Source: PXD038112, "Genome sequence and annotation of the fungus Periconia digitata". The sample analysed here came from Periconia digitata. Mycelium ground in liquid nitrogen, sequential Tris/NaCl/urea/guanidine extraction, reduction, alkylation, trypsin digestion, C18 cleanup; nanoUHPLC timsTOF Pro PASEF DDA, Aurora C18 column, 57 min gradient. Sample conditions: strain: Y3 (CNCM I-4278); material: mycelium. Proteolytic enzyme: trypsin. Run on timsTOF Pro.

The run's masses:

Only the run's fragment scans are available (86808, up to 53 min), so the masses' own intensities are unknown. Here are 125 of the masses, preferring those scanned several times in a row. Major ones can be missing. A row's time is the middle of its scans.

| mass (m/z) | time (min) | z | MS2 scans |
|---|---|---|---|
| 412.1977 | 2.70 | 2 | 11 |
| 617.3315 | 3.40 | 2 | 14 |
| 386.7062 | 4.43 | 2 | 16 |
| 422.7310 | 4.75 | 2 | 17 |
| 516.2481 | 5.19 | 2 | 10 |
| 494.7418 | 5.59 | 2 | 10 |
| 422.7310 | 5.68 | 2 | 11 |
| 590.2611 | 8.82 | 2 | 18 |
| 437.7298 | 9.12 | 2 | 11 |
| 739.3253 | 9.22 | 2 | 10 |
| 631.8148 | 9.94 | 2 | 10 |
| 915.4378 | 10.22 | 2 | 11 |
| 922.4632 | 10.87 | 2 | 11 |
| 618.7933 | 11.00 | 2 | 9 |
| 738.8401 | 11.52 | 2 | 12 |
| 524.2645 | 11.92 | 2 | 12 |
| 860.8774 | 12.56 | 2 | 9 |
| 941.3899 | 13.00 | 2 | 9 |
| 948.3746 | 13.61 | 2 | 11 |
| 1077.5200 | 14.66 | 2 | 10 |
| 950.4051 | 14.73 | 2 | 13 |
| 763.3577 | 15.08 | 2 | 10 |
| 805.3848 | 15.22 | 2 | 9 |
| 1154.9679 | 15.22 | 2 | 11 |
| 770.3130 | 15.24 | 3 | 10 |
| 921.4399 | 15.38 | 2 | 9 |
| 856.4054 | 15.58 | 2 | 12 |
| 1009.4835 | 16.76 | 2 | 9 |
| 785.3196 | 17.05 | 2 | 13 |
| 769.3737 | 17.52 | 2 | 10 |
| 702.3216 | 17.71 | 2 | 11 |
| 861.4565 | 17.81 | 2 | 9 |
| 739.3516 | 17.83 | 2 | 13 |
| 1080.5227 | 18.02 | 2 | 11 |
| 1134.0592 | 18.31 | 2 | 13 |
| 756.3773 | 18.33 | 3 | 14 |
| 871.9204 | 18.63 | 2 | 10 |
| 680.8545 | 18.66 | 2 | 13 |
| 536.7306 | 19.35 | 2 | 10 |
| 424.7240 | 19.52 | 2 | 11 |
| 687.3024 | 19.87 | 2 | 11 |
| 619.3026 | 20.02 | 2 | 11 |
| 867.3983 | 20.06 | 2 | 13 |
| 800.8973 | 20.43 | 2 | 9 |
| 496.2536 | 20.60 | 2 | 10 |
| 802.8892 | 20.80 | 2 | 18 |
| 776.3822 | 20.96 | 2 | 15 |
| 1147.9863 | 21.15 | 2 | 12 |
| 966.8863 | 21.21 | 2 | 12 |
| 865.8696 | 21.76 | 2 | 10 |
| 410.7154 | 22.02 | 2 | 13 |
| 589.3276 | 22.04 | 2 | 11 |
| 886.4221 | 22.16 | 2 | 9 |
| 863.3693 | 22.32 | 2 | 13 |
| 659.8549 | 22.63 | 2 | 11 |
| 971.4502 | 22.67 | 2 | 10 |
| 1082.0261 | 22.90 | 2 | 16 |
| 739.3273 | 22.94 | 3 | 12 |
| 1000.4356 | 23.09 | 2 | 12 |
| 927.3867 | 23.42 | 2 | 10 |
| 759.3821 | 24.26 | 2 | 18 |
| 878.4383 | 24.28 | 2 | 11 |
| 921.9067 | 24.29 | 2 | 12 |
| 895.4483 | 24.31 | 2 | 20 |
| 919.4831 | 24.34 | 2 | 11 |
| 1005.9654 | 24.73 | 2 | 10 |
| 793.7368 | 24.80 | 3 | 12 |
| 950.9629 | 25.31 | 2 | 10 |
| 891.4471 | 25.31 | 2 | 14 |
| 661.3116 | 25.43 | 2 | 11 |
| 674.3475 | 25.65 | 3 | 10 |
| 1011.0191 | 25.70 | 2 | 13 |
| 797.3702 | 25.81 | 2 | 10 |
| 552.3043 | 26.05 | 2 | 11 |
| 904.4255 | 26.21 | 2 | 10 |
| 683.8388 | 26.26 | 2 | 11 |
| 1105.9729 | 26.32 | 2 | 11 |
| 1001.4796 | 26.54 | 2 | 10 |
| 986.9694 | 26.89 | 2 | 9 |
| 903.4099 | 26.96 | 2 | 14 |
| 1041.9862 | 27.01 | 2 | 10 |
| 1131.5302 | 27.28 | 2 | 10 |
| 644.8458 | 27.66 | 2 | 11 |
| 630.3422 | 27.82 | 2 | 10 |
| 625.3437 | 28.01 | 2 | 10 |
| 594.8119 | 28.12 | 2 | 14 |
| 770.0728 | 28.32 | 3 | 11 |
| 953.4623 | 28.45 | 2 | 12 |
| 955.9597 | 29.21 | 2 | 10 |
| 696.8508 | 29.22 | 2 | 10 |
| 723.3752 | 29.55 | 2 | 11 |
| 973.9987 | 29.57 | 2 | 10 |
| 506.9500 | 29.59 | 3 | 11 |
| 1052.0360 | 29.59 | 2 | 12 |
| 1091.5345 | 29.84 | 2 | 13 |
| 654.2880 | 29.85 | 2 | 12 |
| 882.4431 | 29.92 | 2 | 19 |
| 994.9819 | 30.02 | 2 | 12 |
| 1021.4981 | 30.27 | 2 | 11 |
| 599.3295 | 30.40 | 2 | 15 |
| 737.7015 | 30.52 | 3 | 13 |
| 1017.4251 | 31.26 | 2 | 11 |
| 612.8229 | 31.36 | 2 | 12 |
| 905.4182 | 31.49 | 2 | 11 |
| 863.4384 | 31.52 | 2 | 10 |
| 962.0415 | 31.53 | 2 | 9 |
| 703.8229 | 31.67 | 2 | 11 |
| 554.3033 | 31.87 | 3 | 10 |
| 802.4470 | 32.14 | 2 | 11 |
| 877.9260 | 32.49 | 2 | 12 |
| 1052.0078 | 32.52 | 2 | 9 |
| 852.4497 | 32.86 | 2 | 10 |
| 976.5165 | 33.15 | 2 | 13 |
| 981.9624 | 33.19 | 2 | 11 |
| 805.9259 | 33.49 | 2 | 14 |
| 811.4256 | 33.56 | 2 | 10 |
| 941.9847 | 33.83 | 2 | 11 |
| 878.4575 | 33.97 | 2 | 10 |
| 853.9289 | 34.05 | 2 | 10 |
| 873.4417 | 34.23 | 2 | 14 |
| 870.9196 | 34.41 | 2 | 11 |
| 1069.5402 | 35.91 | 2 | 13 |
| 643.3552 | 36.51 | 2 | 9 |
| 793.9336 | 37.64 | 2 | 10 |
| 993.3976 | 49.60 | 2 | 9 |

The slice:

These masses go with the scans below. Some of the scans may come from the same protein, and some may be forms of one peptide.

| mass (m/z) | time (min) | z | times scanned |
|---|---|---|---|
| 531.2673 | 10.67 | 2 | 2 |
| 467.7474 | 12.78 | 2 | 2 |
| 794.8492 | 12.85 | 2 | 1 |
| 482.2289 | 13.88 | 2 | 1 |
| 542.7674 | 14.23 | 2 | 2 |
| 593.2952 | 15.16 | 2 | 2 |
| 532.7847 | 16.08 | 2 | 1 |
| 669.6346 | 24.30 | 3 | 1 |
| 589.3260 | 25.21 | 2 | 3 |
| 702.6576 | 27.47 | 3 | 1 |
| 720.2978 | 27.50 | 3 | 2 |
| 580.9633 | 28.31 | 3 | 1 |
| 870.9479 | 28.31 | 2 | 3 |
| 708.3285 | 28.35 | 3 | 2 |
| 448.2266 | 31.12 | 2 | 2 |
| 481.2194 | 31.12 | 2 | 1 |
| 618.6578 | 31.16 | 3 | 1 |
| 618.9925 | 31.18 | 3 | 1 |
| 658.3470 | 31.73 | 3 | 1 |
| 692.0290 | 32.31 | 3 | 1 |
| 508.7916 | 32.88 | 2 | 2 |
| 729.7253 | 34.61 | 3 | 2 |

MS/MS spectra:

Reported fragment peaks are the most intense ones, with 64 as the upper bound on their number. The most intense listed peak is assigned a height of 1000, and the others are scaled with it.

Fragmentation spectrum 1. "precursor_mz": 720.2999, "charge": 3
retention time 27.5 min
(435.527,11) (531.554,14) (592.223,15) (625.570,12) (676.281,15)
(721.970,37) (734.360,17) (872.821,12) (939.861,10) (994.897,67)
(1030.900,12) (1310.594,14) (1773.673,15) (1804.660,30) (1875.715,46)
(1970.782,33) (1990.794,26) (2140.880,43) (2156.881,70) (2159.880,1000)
Peptide call: VALAYDMIDHQDATNVDSK, carrying an iron(III) ion in place of three protons (+52.911 Da) at an undetermined site (tentative)
Source protein: Thioredoxin domain-containing protein (PDIGIT_LOCUS8999, A0A9W4UGS5), if the peptide is right
Fragment annotation: y7+ (734.360), y17++ (994.897), y15+ (1804.660), y16+ (1875.715), y17-H2O+ (1970.782)

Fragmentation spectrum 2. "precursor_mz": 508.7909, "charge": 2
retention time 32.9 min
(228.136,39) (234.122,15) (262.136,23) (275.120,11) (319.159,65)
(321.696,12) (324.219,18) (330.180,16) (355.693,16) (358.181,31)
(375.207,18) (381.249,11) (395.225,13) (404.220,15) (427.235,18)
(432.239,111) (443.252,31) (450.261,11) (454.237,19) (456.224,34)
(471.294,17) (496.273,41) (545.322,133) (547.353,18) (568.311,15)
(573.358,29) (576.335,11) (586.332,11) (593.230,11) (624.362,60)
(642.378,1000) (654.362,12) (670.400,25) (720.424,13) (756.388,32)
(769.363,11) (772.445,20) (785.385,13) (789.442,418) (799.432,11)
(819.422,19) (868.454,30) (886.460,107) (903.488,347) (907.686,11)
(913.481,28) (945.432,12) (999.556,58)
Peptide call: LNFPIIGDK (confident)
Source protein: Thioredoxin domain-containing protein (PDIGIT_LOCUS8999, A0A9W4UGS5)
Fragment annotation: b2+ (228.136), y2+ (262.136), y3+ (319.159), y6++ (321.696), b3-NH3+ (358.181), b3+ (375.207), PIIG internal (381.249), y7++ (395.225), y4+ (432.239), y8-H2O++ (443.252), b4-H2O+ (454.237), FPII internal (471.294), PIIGD internal (496.273), y5+ (545.322), b5-NH3+ (568.311), y6-H2O+ (624.362), y6+ (642.378), y7+ (789.442), y8-NH3+ (886.460), y8+ (903.488)

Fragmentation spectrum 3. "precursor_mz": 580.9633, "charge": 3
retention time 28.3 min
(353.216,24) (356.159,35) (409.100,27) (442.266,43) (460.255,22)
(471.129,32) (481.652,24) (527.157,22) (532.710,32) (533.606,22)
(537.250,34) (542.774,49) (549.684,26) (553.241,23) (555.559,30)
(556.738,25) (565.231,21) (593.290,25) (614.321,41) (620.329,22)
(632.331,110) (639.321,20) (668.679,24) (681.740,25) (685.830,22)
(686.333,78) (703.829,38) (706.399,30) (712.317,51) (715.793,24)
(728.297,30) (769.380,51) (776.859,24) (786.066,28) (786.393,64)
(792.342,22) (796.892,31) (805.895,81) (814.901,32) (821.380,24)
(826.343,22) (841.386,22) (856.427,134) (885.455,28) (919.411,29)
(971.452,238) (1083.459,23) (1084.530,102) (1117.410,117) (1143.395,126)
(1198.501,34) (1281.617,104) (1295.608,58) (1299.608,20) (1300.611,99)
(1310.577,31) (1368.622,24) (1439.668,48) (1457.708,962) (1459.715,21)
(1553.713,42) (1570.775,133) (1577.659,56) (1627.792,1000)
Peptide call: IGLSANTIDSHEGWIK (confident)
Source protein: Thioredoxin domain-containing protein (PDIGIT_LOCUS8999, A0A9W4UGS5)
Fragment annotation: b4-H2O+ (353.216), b5+ (442.266), y9++ (542.774), y10++ (593.290), y5-H2O+ (614.321), y5+ (632.331), y12++ (685.830), y6+ (769.380), y15-NH3++ (805.895), y7+ (856.427), b9+ (885.455), y8+ (971.452), y9+ (1084.530), y11-H2O+ (1281.617), b13+ (1295.608), y11+ (1299.608), y13-H2O+ (1439.668), y13+ (1457.708), y14-NH3+ (1553.713), y14+ (1570.775), y15+ (1627.792)

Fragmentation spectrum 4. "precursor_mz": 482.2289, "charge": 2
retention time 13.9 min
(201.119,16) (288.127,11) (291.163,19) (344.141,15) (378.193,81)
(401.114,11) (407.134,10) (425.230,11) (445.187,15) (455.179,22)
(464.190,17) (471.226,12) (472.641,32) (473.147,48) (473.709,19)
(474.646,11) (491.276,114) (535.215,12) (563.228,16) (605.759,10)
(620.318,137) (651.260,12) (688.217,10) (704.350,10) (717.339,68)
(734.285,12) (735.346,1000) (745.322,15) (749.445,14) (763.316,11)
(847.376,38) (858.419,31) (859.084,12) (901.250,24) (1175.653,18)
Peptide call: DIDEISGSK (confident)
Source protein: Thioredoxin domain-containing protein (PDIGIT_LOCUS8999, A0A9W4UGS5)
Fragment annotation: a2+ (201.119), y3+ (291.163), b3+ (344.141), y4+ (378.193), DEIS internal (445.187), y5+ (491.276), y6+ (620.318), y7-H2O+ (717.339), y7+ (735.346)

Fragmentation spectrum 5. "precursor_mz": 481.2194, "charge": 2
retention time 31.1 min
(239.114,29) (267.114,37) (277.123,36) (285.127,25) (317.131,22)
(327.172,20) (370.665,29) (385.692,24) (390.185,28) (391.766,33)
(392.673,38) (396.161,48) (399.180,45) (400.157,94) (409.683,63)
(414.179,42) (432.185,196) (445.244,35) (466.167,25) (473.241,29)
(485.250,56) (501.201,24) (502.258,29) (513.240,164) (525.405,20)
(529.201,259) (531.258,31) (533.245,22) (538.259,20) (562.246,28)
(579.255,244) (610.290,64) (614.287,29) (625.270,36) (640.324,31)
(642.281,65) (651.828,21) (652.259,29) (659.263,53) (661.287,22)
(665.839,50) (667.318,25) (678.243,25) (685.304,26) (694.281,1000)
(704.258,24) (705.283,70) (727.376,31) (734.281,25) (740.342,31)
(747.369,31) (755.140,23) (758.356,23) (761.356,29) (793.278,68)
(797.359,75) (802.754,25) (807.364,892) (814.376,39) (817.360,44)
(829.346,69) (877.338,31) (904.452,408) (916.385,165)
Peptide call: GPIDFHEF (confident)
Source protein: Thioredoxin domain-containing protein (PDIGIT_LOCUS8999, A0A9W4UGS5)
Fragment annotation: DFH internal (400.157), y3-H2O+ (414.179), y3+ (432.185), PIDF internal (473.241), IDFH internal (513.240), DFHE internal (529.201), y4+ (579.255), b6+ (667.318), y5+ (694.281), y6+ (807.364)

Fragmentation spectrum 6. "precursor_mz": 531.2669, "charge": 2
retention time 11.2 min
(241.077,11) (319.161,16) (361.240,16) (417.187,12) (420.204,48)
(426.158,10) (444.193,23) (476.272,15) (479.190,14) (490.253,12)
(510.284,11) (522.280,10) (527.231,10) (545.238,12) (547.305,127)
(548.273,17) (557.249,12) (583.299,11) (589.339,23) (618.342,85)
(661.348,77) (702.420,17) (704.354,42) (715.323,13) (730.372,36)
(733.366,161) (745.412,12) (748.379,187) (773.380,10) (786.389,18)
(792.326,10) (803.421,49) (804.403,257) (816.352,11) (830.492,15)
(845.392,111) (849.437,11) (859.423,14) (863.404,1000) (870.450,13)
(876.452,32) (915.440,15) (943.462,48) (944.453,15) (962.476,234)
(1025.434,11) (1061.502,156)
Peptide call: VVDSLQTGDK (fairly confident)
Source protein: Thioredoxin domain-containing protein (PDIGIT_LOCUS8999, A0A9W4UGS5)
Fragment annotation: y3+ (319.161), y4+ (420.204), p-H2O++ (522.280), y5+ (548.273), y6+ (661.348), y7-H2O+ (730.372), y7+ (748.379), y8-H2O+ (845.392), y8+ (863.404), b9+ (915.440), y9-H2O+ (944.453), y9+ (962.476)

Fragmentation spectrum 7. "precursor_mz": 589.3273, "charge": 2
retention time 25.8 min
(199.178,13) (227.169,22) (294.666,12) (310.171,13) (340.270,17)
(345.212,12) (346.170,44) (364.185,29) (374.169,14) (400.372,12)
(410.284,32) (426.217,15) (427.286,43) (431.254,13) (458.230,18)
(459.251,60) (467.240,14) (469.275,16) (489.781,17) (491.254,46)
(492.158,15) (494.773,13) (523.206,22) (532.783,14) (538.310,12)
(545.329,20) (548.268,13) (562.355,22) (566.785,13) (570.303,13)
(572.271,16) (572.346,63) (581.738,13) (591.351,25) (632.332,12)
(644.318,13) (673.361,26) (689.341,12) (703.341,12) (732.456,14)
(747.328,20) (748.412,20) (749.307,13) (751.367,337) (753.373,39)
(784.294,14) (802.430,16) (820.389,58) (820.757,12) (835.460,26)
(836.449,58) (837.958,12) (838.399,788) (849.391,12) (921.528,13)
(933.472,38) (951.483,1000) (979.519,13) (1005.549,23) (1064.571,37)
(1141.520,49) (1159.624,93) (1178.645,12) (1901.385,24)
Peptide call: LILSYPASTGR (confident)
Source protein: Thioredoxin domain-containing protein (PDIGIT_LOCUS8999, A0A9W4UGS5)
Fragment annotation: a2+ (199.178), LSY internal (364.185), b4+ (427.286), y9-H2O++ (467.240), y5+ (491.254), y10++ (532.783), y7+ (751.367), y8-H2O+ (820.389), y8+ (838.399), y9-H2O+ (933.472), y9+ (951.483), y10+ (1064.571)

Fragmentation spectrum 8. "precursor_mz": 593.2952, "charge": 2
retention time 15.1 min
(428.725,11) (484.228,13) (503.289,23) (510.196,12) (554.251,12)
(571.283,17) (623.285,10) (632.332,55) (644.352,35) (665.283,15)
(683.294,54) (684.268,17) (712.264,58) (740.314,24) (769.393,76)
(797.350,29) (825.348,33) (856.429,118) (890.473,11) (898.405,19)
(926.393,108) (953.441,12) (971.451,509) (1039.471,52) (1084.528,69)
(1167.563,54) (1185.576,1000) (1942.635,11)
Compared with scan 3, the neutral mass is about 555.29 Da lighter. The peaks in common include that scan's y5+, y6+, y7+, y8+ and y9+. Moved by the same mass: that scan's b13+ to 740.314 (b7+ here).
Peptide call: TIDSHEGWIK (confident)
Source protein: Thioredoxin domain-containing protein (PDIGIT_LOCUS8999, A0A9W4UGS5)
Fragment annotation: y4+ (503.289), b5+ (554.251), y5+ (632.332), b6-H2O+ (665.283), b6+ (683.294), b7+ (740.314), y6+ (769.393), y7+ (856.429), b8+ (926.393), y8-H2O+ (953.441), y8+ (971.451), b9+ (1039.471), y9+ (1084.528), p+ (1185.576)

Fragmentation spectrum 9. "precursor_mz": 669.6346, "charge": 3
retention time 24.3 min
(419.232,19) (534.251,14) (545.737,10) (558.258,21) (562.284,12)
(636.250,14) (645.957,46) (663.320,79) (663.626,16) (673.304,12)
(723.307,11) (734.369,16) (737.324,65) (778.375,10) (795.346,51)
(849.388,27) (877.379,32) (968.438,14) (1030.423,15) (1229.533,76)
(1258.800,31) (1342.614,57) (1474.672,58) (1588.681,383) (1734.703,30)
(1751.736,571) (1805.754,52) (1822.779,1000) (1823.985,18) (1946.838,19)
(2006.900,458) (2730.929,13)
Peptide call: ALAYDMIDHQDATNVDSK (confident)
Source protein: Thioredoxin domain-containing protein (PDIGIT_LOCUS8999, A0A9W4UGS5)
Fragment annotation: b4+ (419.232), b5+ (534.251), y5+ (562.284), y17+++ (645.957), y6+ (663.320), p-H2O+++ (663.626), b13++ (723.307), y7+ (734.369), y13++ (737.324), b7+ (778.375), y8+ (849.388), y17++ (968.438), y11+ (1229.533), y12+ (1342.614), y14+ (1588.681), y15-NH3+ (1734.703), y15+ (1751.736), y16-NH3+ (1805.754), y16+ (1822.779), p+ (2006.900)

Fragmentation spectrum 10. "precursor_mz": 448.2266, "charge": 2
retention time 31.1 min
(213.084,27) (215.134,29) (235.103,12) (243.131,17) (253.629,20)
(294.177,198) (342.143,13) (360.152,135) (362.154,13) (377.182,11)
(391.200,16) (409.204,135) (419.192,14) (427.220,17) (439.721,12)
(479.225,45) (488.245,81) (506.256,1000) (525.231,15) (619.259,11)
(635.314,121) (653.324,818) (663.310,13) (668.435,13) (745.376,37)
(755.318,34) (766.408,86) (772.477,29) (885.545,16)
Peptide call: ELFPDFK (confident)
Source protein: Thioredoxin domain-containing protein (PDIGIT_LOCUS8999, A0A9W4UGS5)
Fragment annotation: PD internal (213.084), a2+ (215.134), b2+ (243.131), y4++ (253.629), y2+ (294.177), FPD internal (360.152), y3+ (409.204), y4-H2O+ (488.245), y4+ (506.256), y5-H2O+ (635.314), y5+ (653.324), y6+ (766.408)

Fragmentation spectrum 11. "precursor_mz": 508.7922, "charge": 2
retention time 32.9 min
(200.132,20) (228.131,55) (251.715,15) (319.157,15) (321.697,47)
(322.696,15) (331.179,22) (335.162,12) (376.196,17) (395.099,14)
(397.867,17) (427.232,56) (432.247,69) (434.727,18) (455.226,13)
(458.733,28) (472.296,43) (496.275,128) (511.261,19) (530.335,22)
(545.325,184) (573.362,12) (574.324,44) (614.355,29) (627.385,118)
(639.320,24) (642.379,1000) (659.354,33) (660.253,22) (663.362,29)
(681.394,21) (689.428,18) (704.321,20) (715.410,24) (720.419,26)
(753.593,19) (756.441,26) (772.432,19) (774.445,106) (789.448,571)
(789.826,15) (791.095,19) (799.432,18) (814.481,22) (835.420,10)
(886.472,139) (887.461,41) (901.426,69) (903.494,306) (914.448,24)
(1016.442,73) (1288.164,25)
The same precursor as scan 2 and at about the same time. Recurring here: that scan's b2+, y3+, y4+, y5+, y6+, y6++, y7+ and y8+.
Peptide call: LNFPIIGDK (confident)
Source protein: Thioredoxin domain-containing protein (PDIGIT_LOCUS8999, A0A9W4UGS5)
Fragment annotation: b2+ (228.131), y3+ (319.157), y6++ (321.697), y4+ (432.247), b4-NH3+ (455.226), PIIGD internal (496.275), y5+ (545.325), y6+ (642.379), b6-NH3+ (681.394), y7-NH3+ (772.432), y7+ (789.448), y8-NH3+ (886.472), y8+ (903.494)

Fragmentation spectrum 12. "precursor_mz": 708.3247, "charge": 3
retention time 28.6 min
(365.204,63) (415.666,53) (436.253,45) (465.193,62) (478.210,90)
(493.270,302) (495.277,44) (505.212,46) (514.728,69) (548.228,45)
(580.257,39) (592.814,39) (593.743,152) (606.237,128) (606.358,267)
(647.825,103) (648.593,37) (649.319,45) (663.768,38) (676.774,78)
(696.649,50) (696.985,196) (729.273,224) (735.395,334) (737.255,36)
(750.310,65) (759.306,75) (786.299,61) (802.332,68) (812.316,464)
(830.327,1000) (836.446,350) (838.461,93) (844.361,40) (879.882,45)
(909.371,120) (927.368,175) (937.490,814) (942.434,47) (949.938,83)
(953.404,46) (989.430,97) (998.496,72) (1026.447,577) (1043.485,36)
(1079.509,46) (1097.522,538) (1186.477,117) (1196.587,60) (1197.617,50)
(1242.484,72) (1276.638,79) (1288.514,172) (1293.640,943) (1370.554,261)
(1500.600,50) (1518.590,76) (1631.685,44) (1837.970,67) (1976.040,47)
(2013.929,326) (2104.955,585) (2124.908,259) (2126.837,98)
Peptide call: SHPEDYTPVC[Carbamidomethyl]TTELGAFAK (confident)
Source protein: Thioredoxin domain-containing protein (PDIGIT_LOCUS8999, A0A9W4UGS5)
Fragment annotation: b7++ (415.666), y4+ (436.253), y5+ (493.270), b10++ (593.743), PEDYT internal (606.237), y6+ (606.358), b6+ (729.273), y7+ (735.395), b13-H2O++ (750.310), b13++ (759.306), a7+ (802.332), b7-H2O+ (812.316), b7+ (830.327), y8+ (836.446), b15++ (844.361), b16++ (879.882), b8-H2O+ (909.371), b8+ (927.368), y9+ (937.490), y17++ (949.938), b17++ (953.404), b9+ (1026.447), y10-H2O+ (1079.509), y10+ (1097.522), b10+ (1186.477), y11+ (1196.587), y12+ (1293.640), b12-H2O+ (1370.554)

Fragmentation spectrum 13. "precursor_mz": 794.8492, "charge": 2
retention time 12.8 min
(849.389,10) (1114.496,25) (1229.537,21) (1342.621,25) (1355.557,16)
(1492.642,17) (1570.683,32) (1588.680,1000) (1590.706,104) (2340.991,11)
Compared with scan 9, the neutral mass is about 418.20 Da lighter. Shared peaks include scan 9's y8+, y11+ and y12+.
Peptide call: DMIDHQDATNVDSK (fairly confident)
Source protein: Thioredoxin domain-containing protein (PDIGIT_LOCUS8999, A0A9W4UGS5)
Fragment annotation: y8+ (849.389), y10+ (1114.496), y11+ (1229.537), y12+ (1342.621), b12+ (1355.557), p+ (1588.680)

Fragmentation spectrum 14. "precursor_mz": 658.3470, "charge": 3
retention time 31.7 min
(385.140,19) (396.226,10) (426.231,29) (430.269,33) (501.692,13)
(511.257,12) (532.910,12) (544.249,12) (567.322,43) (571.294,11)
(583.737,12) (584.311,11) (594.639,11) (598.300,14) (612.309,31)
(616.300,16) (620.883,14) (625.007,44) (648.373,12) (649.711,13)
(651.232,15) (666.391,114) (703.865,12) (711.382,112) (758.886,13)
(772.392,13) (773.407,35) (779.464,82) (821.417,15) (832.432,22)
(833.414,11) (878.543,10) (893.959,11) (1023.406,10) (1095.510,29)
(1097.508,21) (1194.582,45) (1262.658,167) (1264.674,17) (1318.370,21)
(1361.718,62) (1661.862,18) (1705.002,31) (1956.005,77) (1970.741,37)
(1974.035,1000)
Peptide call: TPINWVPGDDVIVHPSVK (confident)
Source protein: Thioredoxin domain-containing protein (PDIGIT_LOCUS8999, A0A9W4UGS5)
Fragment annotation: b4+ (426.231), y4+ (430.269), y5+ (567.322), b5+ (612.309), y6-H2O+ (648.373), y6+ (666.391), b6+ (711.382), b14++ (772.392), y7+ (779.464), y8+ (878.543), b10+ (1095.510), b11+ (1194.582), y12+ (1262.658), y13+ (1361.718), y15+ (1661.862)

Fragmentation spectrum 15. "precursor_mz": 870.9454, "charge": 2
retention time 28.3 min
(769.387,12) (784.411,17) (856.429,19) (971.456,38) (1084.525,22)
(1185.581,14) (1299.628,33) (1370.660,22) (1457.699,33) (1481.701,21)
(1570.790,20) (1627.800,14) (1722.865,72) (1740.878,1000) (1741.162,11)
Same neutral mass as scan 3, at another charge and at about the same time. Recurring here: scan 3's y6+, y7+, y8+, y9+, y11+, y13+, y14+ and y15+.
Peptide call: IGLSANTIDSHEGWIK (confident)
Source protein: Thioredoxin domain-containing protein (PDIGIT_LOCUS8999, A0A9W4UGS5)
Fragment annotation: y6+ (769.387), y7+ (856.429), y8+ (971.456), y9+ (1084.525), y10+ (1185.581), y11+ (1299.628), y12+ (1370.660), y13+ (1457.699), b14+ (1481.701), y14+ (1570.790), y15+ (1627.800), p+ (1740.878)

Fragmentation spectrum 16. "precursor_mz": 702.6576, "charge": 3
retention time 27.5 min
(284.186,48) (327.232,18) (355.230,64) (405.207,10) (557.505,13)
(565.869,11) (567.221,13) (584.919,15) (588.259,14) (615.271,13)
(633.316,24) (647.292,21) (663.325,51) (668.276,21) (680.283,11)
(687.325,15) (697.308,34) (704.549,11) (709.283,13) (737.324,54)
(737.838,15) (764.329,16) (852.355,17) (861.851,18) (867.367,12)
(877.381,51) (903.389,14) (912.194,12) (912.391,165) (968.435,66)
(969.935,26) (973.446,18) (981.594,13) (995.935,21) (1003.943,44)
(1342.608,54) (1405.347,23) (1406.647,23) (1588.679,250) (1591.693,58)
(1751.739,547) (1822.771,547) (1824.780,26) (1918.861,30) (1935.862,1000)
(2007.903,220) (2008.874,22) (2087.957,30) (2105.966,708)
Relative to scan 9, this peptide measures about 99.07 Da heavier. Shared peaks include scan 9's y6+, y12+, y13++, y14+, y15+, y16+ and y17++. Shifted by that mass: scan 9's b5+ to 633.316 (b6+ here).
Peptide call: VALAYDMIDHQDATNVDSK (confident)
Source protein: Thioredoxin domain-containing protein (PDIGIT_LOCUS8999, A0A9W4UGS5)
Fragment annotation: b4+ (355.230), y11++ (615.271), b6+ (633.316), y6+ (663.325), y13++ (737.324), b14-NH3++ (764.329), y15-H2O++ (867.367), y16-NH3++ (903.389), y17++ (968.435), y18++ (1003.943), y12+ (1342.608), y14+ (1588.679), y15+ (1751.739), y16+ (1822.771), y17-NH3+ (1918.861), y17+ (1935.862), p+ (2105.966)

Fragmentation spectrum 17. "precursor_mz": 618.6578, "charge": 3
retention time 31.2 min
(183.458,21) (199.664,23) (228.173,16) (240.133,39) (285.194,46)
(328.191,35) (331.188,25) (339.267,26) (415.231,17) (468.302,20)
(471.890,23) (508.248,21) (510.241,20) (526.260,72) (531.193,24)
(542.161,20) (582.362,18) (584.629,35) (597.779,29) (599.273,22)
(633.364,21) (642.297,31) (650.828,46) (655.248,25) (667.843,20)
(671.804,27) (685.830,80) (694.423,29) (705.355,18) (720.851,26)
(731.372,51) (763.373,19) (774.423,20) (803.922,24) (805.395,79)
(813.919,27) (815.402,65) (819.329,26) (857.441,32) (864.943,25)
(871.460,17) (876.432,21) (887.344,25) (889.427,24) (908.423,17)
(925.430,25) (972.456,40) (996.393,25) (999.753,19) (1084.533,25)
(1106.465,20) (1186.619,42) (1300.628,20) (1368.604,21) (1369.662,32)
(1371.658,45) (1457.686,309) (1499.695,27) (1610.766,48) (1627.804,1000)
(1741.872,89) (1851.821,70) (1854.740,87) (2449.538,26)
Against scan 15, the neutral mass is about 113.08 Da heavier. The peaks in common include that scan's y9+, y13+ and y15+.
Peptide call: LIGLSANTIDSHEGWIK (fairly confident)
Source protein: Thioredoxin domain-containing protein (PDIGIT_LOCUS8999, A0A9W4UGS5)
Fragment annotation: b13-NH3++ (667.843), y12++ (685.830), y13-NH3++ (720.851), y15-H2O++ (805.395), y9+ (1084.533), y13+ (1457.686), y15-NH3+ (1610.766), y15+ (1627.804)

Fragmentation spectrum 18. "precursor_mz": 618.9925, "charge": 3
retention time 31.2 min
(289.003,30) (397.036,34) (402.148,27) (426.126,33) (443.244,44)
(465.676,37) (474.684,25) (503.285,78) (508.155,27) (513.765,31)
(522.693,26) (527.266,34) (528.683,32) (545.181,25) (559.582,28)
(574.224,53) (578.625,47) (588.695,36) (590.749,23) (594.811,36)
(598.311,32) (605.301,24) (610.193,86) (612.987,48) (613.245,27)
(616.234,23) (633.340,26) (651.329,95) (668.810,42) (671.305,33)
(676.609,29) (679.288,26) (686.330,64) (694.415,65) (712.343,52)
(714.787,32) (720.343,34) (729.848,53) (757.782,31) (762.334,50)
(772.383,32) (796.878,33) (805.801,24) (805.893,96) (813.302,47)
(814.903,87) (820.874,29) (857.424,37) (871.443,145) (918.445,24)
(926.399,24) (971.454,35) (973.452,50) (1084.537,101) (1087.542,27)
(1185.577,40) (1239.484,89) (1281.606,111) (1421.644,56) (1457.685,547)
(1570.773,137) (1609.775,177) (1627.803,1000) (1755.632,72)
Peptide call: LIGLSAN[Deamidated]TIDSHEGWIK (tentative)
Source protein: Thioredoxin domain-containing protein (PDIGIT_LOCUS8999, A0A9W4UGS5), if the peptide is right
Fragment annotation: p-H2O+++ (612.987), y12++ (686.330), y13++ (729.848), y15-H2O++ (805.893), y15++ (814.903), y16++ (871.443), y8+ (971.454), y9+ (1084.537), y10+ (1185.577)

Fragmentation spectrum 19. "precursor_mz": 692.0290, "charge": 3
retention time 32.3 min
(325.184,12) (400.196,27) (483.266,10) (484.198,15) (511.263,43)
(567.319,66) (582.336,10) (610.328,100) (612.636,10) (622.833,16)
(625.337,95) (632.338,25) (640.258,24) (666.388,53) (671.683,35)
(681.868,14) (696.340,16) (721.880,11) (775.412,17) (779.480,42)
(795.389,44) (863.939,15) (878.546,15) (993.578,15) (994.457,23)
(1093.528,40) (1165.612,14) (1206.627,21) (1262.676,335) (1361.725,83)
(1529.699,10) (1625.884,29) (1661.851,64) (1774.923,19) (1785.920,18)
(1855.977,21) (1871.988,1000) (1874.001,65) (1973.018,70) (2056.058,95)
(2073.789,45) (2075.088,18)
Compared with scan 14, this peptide measures about 101.05 Da heavier. Shared peaks include that scan's y5+, y6+, y7+, y8+, y12+, y13+ and y15+.
Peptide call: TTPINWVPGDDVIVHPSVK (confident)
Source protein: Thioredoxin domain-containing protein (PDIGIT_LOCUS8999, A0A9W4UGS5)
Fragment annotation: y6-NH3++ (325.184), NWV internal (400.196), PGDDV internal (484.198), PINW internal (511.263), y5+ (567.319), PINWV internal (610.328), y12-H2O++ (622.833), y6+ (666.388), b6-NH3+ (696.340), y7+ (779.480), b7-NH3+ (795.389), y8+ (878.546), y9+ (993.578), y11+ (1165.612), y12+ (1262.676), y13+ (1361.725), y15+ (1661.851), y16+ (1774.923), y17+ (1871.988), y18+ (1973.018)

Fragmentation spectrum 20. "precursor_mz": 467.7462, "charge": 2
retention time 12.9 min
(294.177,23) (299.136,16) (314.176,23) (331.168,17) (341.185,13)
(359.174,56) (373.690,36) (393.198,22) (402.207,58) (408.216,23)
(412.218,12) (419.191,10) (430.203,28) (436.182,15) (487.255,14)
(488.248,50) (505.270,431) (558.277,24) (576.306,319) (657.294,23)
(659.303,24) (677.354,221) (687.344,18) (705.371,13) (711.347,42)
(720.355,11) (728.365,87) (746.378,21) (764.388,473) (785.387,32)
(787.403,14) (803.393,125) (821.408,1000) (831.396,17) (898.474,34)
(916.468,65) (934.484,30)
Peptide call: LGSTAPNFK (confident)
Source protein: Thioredoxin domain-containing protein (PDIGIT_LOCUS8999, A0A9W4UGS5)
Fragment annotation: y2+ (294.177), y7-H2O++ (373.690), y8-H2O++ (402.207), y3+ (408.216), b5-H2O+ (412.218), APNF internal (430.203), y4-NH3+ (488.248), y4+ (505.270), y5+ (576.306), y6+ (677.354), y7-H2O+ (746.378), y7+ (764.388), y8-H2O+ (803.393), y8+ (821.408), p+ (934.484)

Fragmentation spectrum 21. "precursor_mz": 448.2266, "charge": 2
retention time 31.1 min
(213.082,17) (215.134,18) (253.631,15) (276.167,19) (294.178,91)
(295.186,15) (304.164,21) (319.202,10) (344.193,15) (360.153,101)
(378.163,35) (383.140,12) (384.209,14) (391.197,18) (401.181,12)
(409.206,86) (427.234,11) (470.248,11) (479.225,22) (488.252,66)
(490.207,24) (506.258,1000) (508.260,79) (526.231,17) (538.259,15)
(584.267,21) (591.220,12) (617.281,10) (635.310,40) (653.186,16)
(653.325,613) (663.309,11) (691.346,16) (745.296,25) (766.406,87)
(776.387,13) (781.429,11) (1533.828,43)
Same precursor as scan 10 and at about the same time. Recurring here: that scan's y2+, y3+, y4+, y4++, y5+ and y6+.
Peptide call: ELFPDFK (confident)
Source protein: Thioredoxin domain-containing protein (PDIGIT_LOCUS8999, A0A9W4UGS5)
Fragment annotation: a2+ (215.134), y4++ (253.631), y2-H2O+ (276.167), y2+ (294.178), FPD internal (360.153), y3-H2O+ (391.197), y3+ (409.206), y4-H2O+ (488.252), y4+ (506.258), b5-H2O+ (584.267), y5-H2O+ (635.310), y5+ (653.325), y6+ (766.406)

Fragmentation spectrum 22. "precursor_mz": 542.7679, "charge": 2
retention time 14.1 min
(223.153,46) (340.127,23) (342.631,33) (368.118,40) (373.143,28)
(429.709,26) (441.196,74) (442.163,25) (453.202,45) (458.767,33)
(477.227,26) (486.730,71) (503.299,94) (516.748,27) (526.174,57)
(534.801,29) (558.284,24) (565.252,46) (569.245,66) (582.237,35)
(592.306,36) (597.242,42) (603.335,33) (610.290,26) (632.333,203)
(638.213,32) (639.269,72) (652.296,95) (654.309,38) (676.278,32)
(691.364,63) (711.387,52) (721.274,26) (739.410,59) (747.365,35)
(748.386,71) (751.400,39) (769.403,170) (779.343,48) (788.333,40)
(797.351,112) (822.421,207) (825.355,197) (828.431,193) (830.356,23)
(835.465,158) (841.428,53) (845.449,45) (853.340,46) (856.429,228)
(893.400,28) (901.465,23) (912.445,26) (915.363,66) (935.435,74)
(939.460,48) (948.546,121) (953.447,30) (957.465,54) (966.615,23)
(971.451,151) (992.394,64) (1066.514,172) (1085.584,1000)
Against scan 8, this peptide measures about 101.05 Da lighter. Recurring here: that scan's y4+, y5+, y6+, y7+ and y8+. Shifted by that mass: scan 8's b5+ to 453.202 (b4+ here), b7+ to 639.269 (b6+ here), b8+ to 825.355 (b7+ here).
Peptide call: IDSHEGWIK (confident)
Source protein: Thioredoxin domain-containing protein (PDIGIT_LOCUS8999, A0A9W4UGS5)
Fragment annotation: b4+ (453.202), y8-H2O++ (477.227), y4+ (503.299), y5+ (632.333), b6+ (639.269), y6-H2O+ (751.400), y6+ (769.403), a7+ (797.351), b7+ (825.355), y7+ (856.429), y8-H2O+ (953.447), y8+ (971.451)

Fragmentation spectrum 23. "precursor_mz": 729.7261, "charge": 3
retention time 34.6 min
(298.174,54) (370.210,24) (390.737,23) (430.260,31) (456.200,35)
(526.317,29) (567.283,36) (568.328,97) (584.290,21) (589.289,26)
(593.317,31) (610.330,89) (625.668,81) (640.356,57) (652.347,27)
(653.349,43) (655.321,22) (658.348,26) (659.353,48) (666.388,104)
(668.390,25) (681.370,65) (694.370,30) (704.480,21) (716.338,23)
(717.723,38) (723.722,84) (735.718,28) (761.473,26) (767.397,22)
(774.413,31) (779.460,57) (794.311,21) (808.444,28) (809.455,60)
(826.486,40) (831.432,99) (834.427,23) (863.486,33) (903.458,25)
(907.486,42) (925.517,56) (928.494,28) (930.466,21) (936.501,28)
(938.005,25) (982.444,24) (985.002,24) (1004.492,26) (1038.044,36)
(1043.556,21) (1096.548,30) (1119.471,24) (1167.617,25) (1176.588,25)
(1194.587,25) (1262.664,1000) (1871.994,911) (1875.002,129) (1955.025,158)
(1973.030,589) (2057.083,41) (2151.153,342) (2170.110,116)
Against scan 19, the neutral mass is about 113.09 Da heavier. Shared peaks include that scan's y6+, y12+, y17+ and y18+.
Peptide call: ITTPINWVPGDDVIVHPSVK (fairly confident)
Source protein: Thioredoxin domain-containing protein (PDIGIT_LOCUS8999, A0A9W4UGS5)
Fragment annotation: b3-H2O+ (298.174), y4+ (430.260), b5+ (526.317), PINWV internal (610.330), b6+ (640.356), y18+++ (658.348), y6+ (666.388), y13++ (681.370), p-H2O+++ (723.722), y7-H2O+ (761.473), y14++ (774.413), y7+ (779.460), b7-H2O+ (808.444), y15++ (831.432), b8-H2O+ (907.486), b8+ (925.517), y17++ (936.501), b11-H2O+ (1176.588), b11+ (1194.587), y12+ (1262.664), y17+ (1871.994), y18-H2O+ (1955.025), y18+ (1973.030), y19-NH3+ (2057.083)

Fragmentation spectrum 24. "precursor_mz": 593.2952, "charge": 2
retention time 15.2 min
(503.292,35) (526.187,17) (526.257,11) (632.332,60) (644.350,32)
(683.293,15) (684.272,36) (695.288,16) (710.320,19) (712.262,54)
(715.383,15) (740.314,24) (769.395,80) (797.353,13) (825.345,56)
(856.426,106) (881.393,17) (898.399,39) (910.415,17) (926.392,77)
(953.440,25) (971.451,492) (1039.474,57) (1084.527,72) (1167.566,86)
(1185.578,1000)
The same precursor as scan 8 and at about the same time. The peaks in common include scan 8's b8+, b9+, y4+, y5+, y6+, y7+, y8+ and y9+.
Peptide call: TIDSHEGWIK (confident)
Source protein: Thioredoxin domain-containing protein (PDIGIT_LOCUS8999, A0A9W4UGS5)
Fragment annotation: y4+ (503.292), y5+ (632.332), b6+ (683.293), b7+ (740.314), y6+ (769.395), y7+ (856.426), a8+ (898.399), b8+ (926.392), y8-H2O+ (953.440), y8+ (971.451), b9+ (1039.474), y9+ (1084.527), p+ (1185.578)

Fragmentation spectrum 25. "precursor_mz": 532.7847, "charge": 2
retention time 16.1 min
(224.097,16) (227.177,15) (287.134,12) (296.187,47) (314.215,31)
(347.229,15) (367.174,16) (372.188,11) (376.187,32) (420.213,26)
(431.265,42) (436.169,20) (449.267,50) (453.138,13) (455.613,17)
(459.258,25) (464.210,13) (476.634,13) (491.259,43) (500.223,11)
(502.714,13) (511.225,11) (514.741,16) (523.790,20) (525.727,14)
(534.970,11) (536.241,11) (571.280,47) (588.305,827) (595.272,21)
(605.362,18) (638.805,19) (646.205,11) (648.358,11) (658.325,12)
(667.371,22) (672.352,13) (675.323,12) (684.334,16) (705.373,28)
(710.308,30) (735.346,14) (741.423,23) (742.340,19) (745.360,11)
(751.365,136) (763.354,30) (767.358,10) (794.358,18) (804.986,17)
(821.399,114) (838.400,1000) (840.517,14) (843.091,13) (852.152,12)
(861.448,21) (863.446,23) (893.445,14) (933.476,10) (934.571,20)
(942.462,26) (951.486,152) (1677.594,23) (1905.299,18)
Against scan 7, this peptide measures about 113.09 Da lighter. The peaks in common include that scan's y5+, y7+, y8+ and y9+.
Peptide call: ILSYPASTGR (confident)
Source protein: Thioredoxin domain-containing protein (PDIGIT_LOCUS8999, A0A9W4UGS5)
Fragment annotation: b2+ (227.177), y7++ (376.187), y4+ (420.213), b4-H2O+ (459.258), y5+ (491.259), p-H2O++ (523.790), y6-NH3+ (571.280), y6+ (588.305), y7+ (751.365), y8+ (838.400), y9-H2O+ (933.476), y9+ (951.486)

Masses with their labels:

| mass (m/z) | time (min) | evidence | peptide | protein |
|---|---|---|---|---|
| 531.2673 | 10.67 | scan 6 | VVDSLQTGDK | Thioredoxin domain-containing protein (A0A9W4UGS5) |
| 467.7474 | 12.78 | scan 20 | LGSTAPNFK | Thioredoxin domain-containing protein (A0A9W4UGS5) |
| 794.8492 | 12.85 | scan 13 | DMIDHQDATNVDSK | Thioredoxin domain-containing protein (A0A9W4UGS5) |
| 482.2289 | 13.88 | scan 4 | DIDEISGSK | Thioredoxin domain-containing protein (A0A9W4UGS5) |
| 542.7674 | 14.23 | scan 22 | IDSHEGWIK | Thioredoxin domain-containing protein (A0A9W4UGS5) |
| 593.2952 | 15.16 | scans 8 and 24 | TIDSHEGWIK | Thioredoxin domain-containing protein (A0A9W4UGS5) |
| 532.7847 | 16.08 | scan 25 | ILSYPASTGR | Thioredoxin domain-containing protein (A0A9W4UGS5) |
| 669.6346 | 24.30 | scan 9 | ALAYDMIDHQDATNVDSK | Thioredoxin domain-containing protein (A0A9W4UGS5) |
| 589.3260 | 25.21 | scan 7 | LILSYPASTGR | Thioredoxin domain-containing protein (A0A9W4UGS5) |
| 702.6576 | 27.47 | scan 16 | VALAYDMIDHQDATNVDSK | Thioredoxin domain-containing protein (A0A9W4UGS5) |
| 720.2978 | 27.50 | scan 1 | VALAYDMIDHQDATNVDSK and an iron(III) ion in place of three protons (+52.911 Da), position not fixed by the fragments (only a guess) | Thioredoxin domain-containing protein (A0A9W4UGS5), if the peptide is right |
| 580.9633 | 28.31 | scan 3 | IGLSANTIDSHEGWIK | Thioredoxin domain-containing protein (A0A9W4UGS5) |
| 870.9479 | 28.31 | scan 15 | IGLSANTIDSHEGWIK | Thioredoxin domain-containing protein (A0A9W4UGS5) |
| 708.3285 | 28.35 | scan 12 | SHPEDYTPVC[Carbamidomethyl]TTELGAFAK | Thioredoxin domain-containing protein (A0A9W4UGS5) |
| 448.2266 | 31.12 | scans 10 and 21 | ELFPDFK | Thioredoxin domain-containing protein (A0A9W4UGS5) |
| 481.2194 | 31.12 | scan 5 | GPIDFHEF | Thioredoxin domain-containing protein (A0A9W4UGS5) |
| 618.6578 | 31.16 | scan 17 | LIGLSANTIDSHEGWIK | Thioredoxin domain-containing protein (A0A9W4UGS5) |
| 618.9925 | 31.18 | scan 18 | LIGLSAN[Deamidated]TIDSHEGWIK (only a guess) | Thioredoxin domain-containing protein (A0A9W4UGS5), if the peptide is right |
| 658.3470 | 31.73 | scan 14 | TPINWVPGDDVIVHPSVK | Thioredoxin domain-containing protein (A0A9W4UGS5) |
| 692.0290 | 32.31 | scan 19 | TTPINWVPGDDVIVHPSVK | Thioredoxin domain-containing protein (A0A9W4UGS5) |
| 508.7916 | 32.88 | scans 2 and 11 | LNFPIIGDK | Thioredoxin domain-containing protein (A0A9W4UGS5) |
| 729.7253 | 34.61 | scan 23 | ITTPINWVPGDDVIVHPSVK | Thioredoxin domain-containing protein (A0A9W4UGS5) |

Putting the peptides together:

- Scans 2, 3, 4, 5, 6, 7, 8, 9, 10, 11, 12, 13, 14, 15, 16, 17, 19, 20, 21, 22, 23, 24 and 25: 19 peptides of Thioredoxin domain-containing protein (PDIGIT_LOCUS8999, A0A9W4UGS5). These scans cover residues 7-15, 21-28, 38-56, 68-102, 106-124, 144-154, 162-171, 174-193 and 199-205 of its 225 residues. Scans 1 and 18 may belong here too.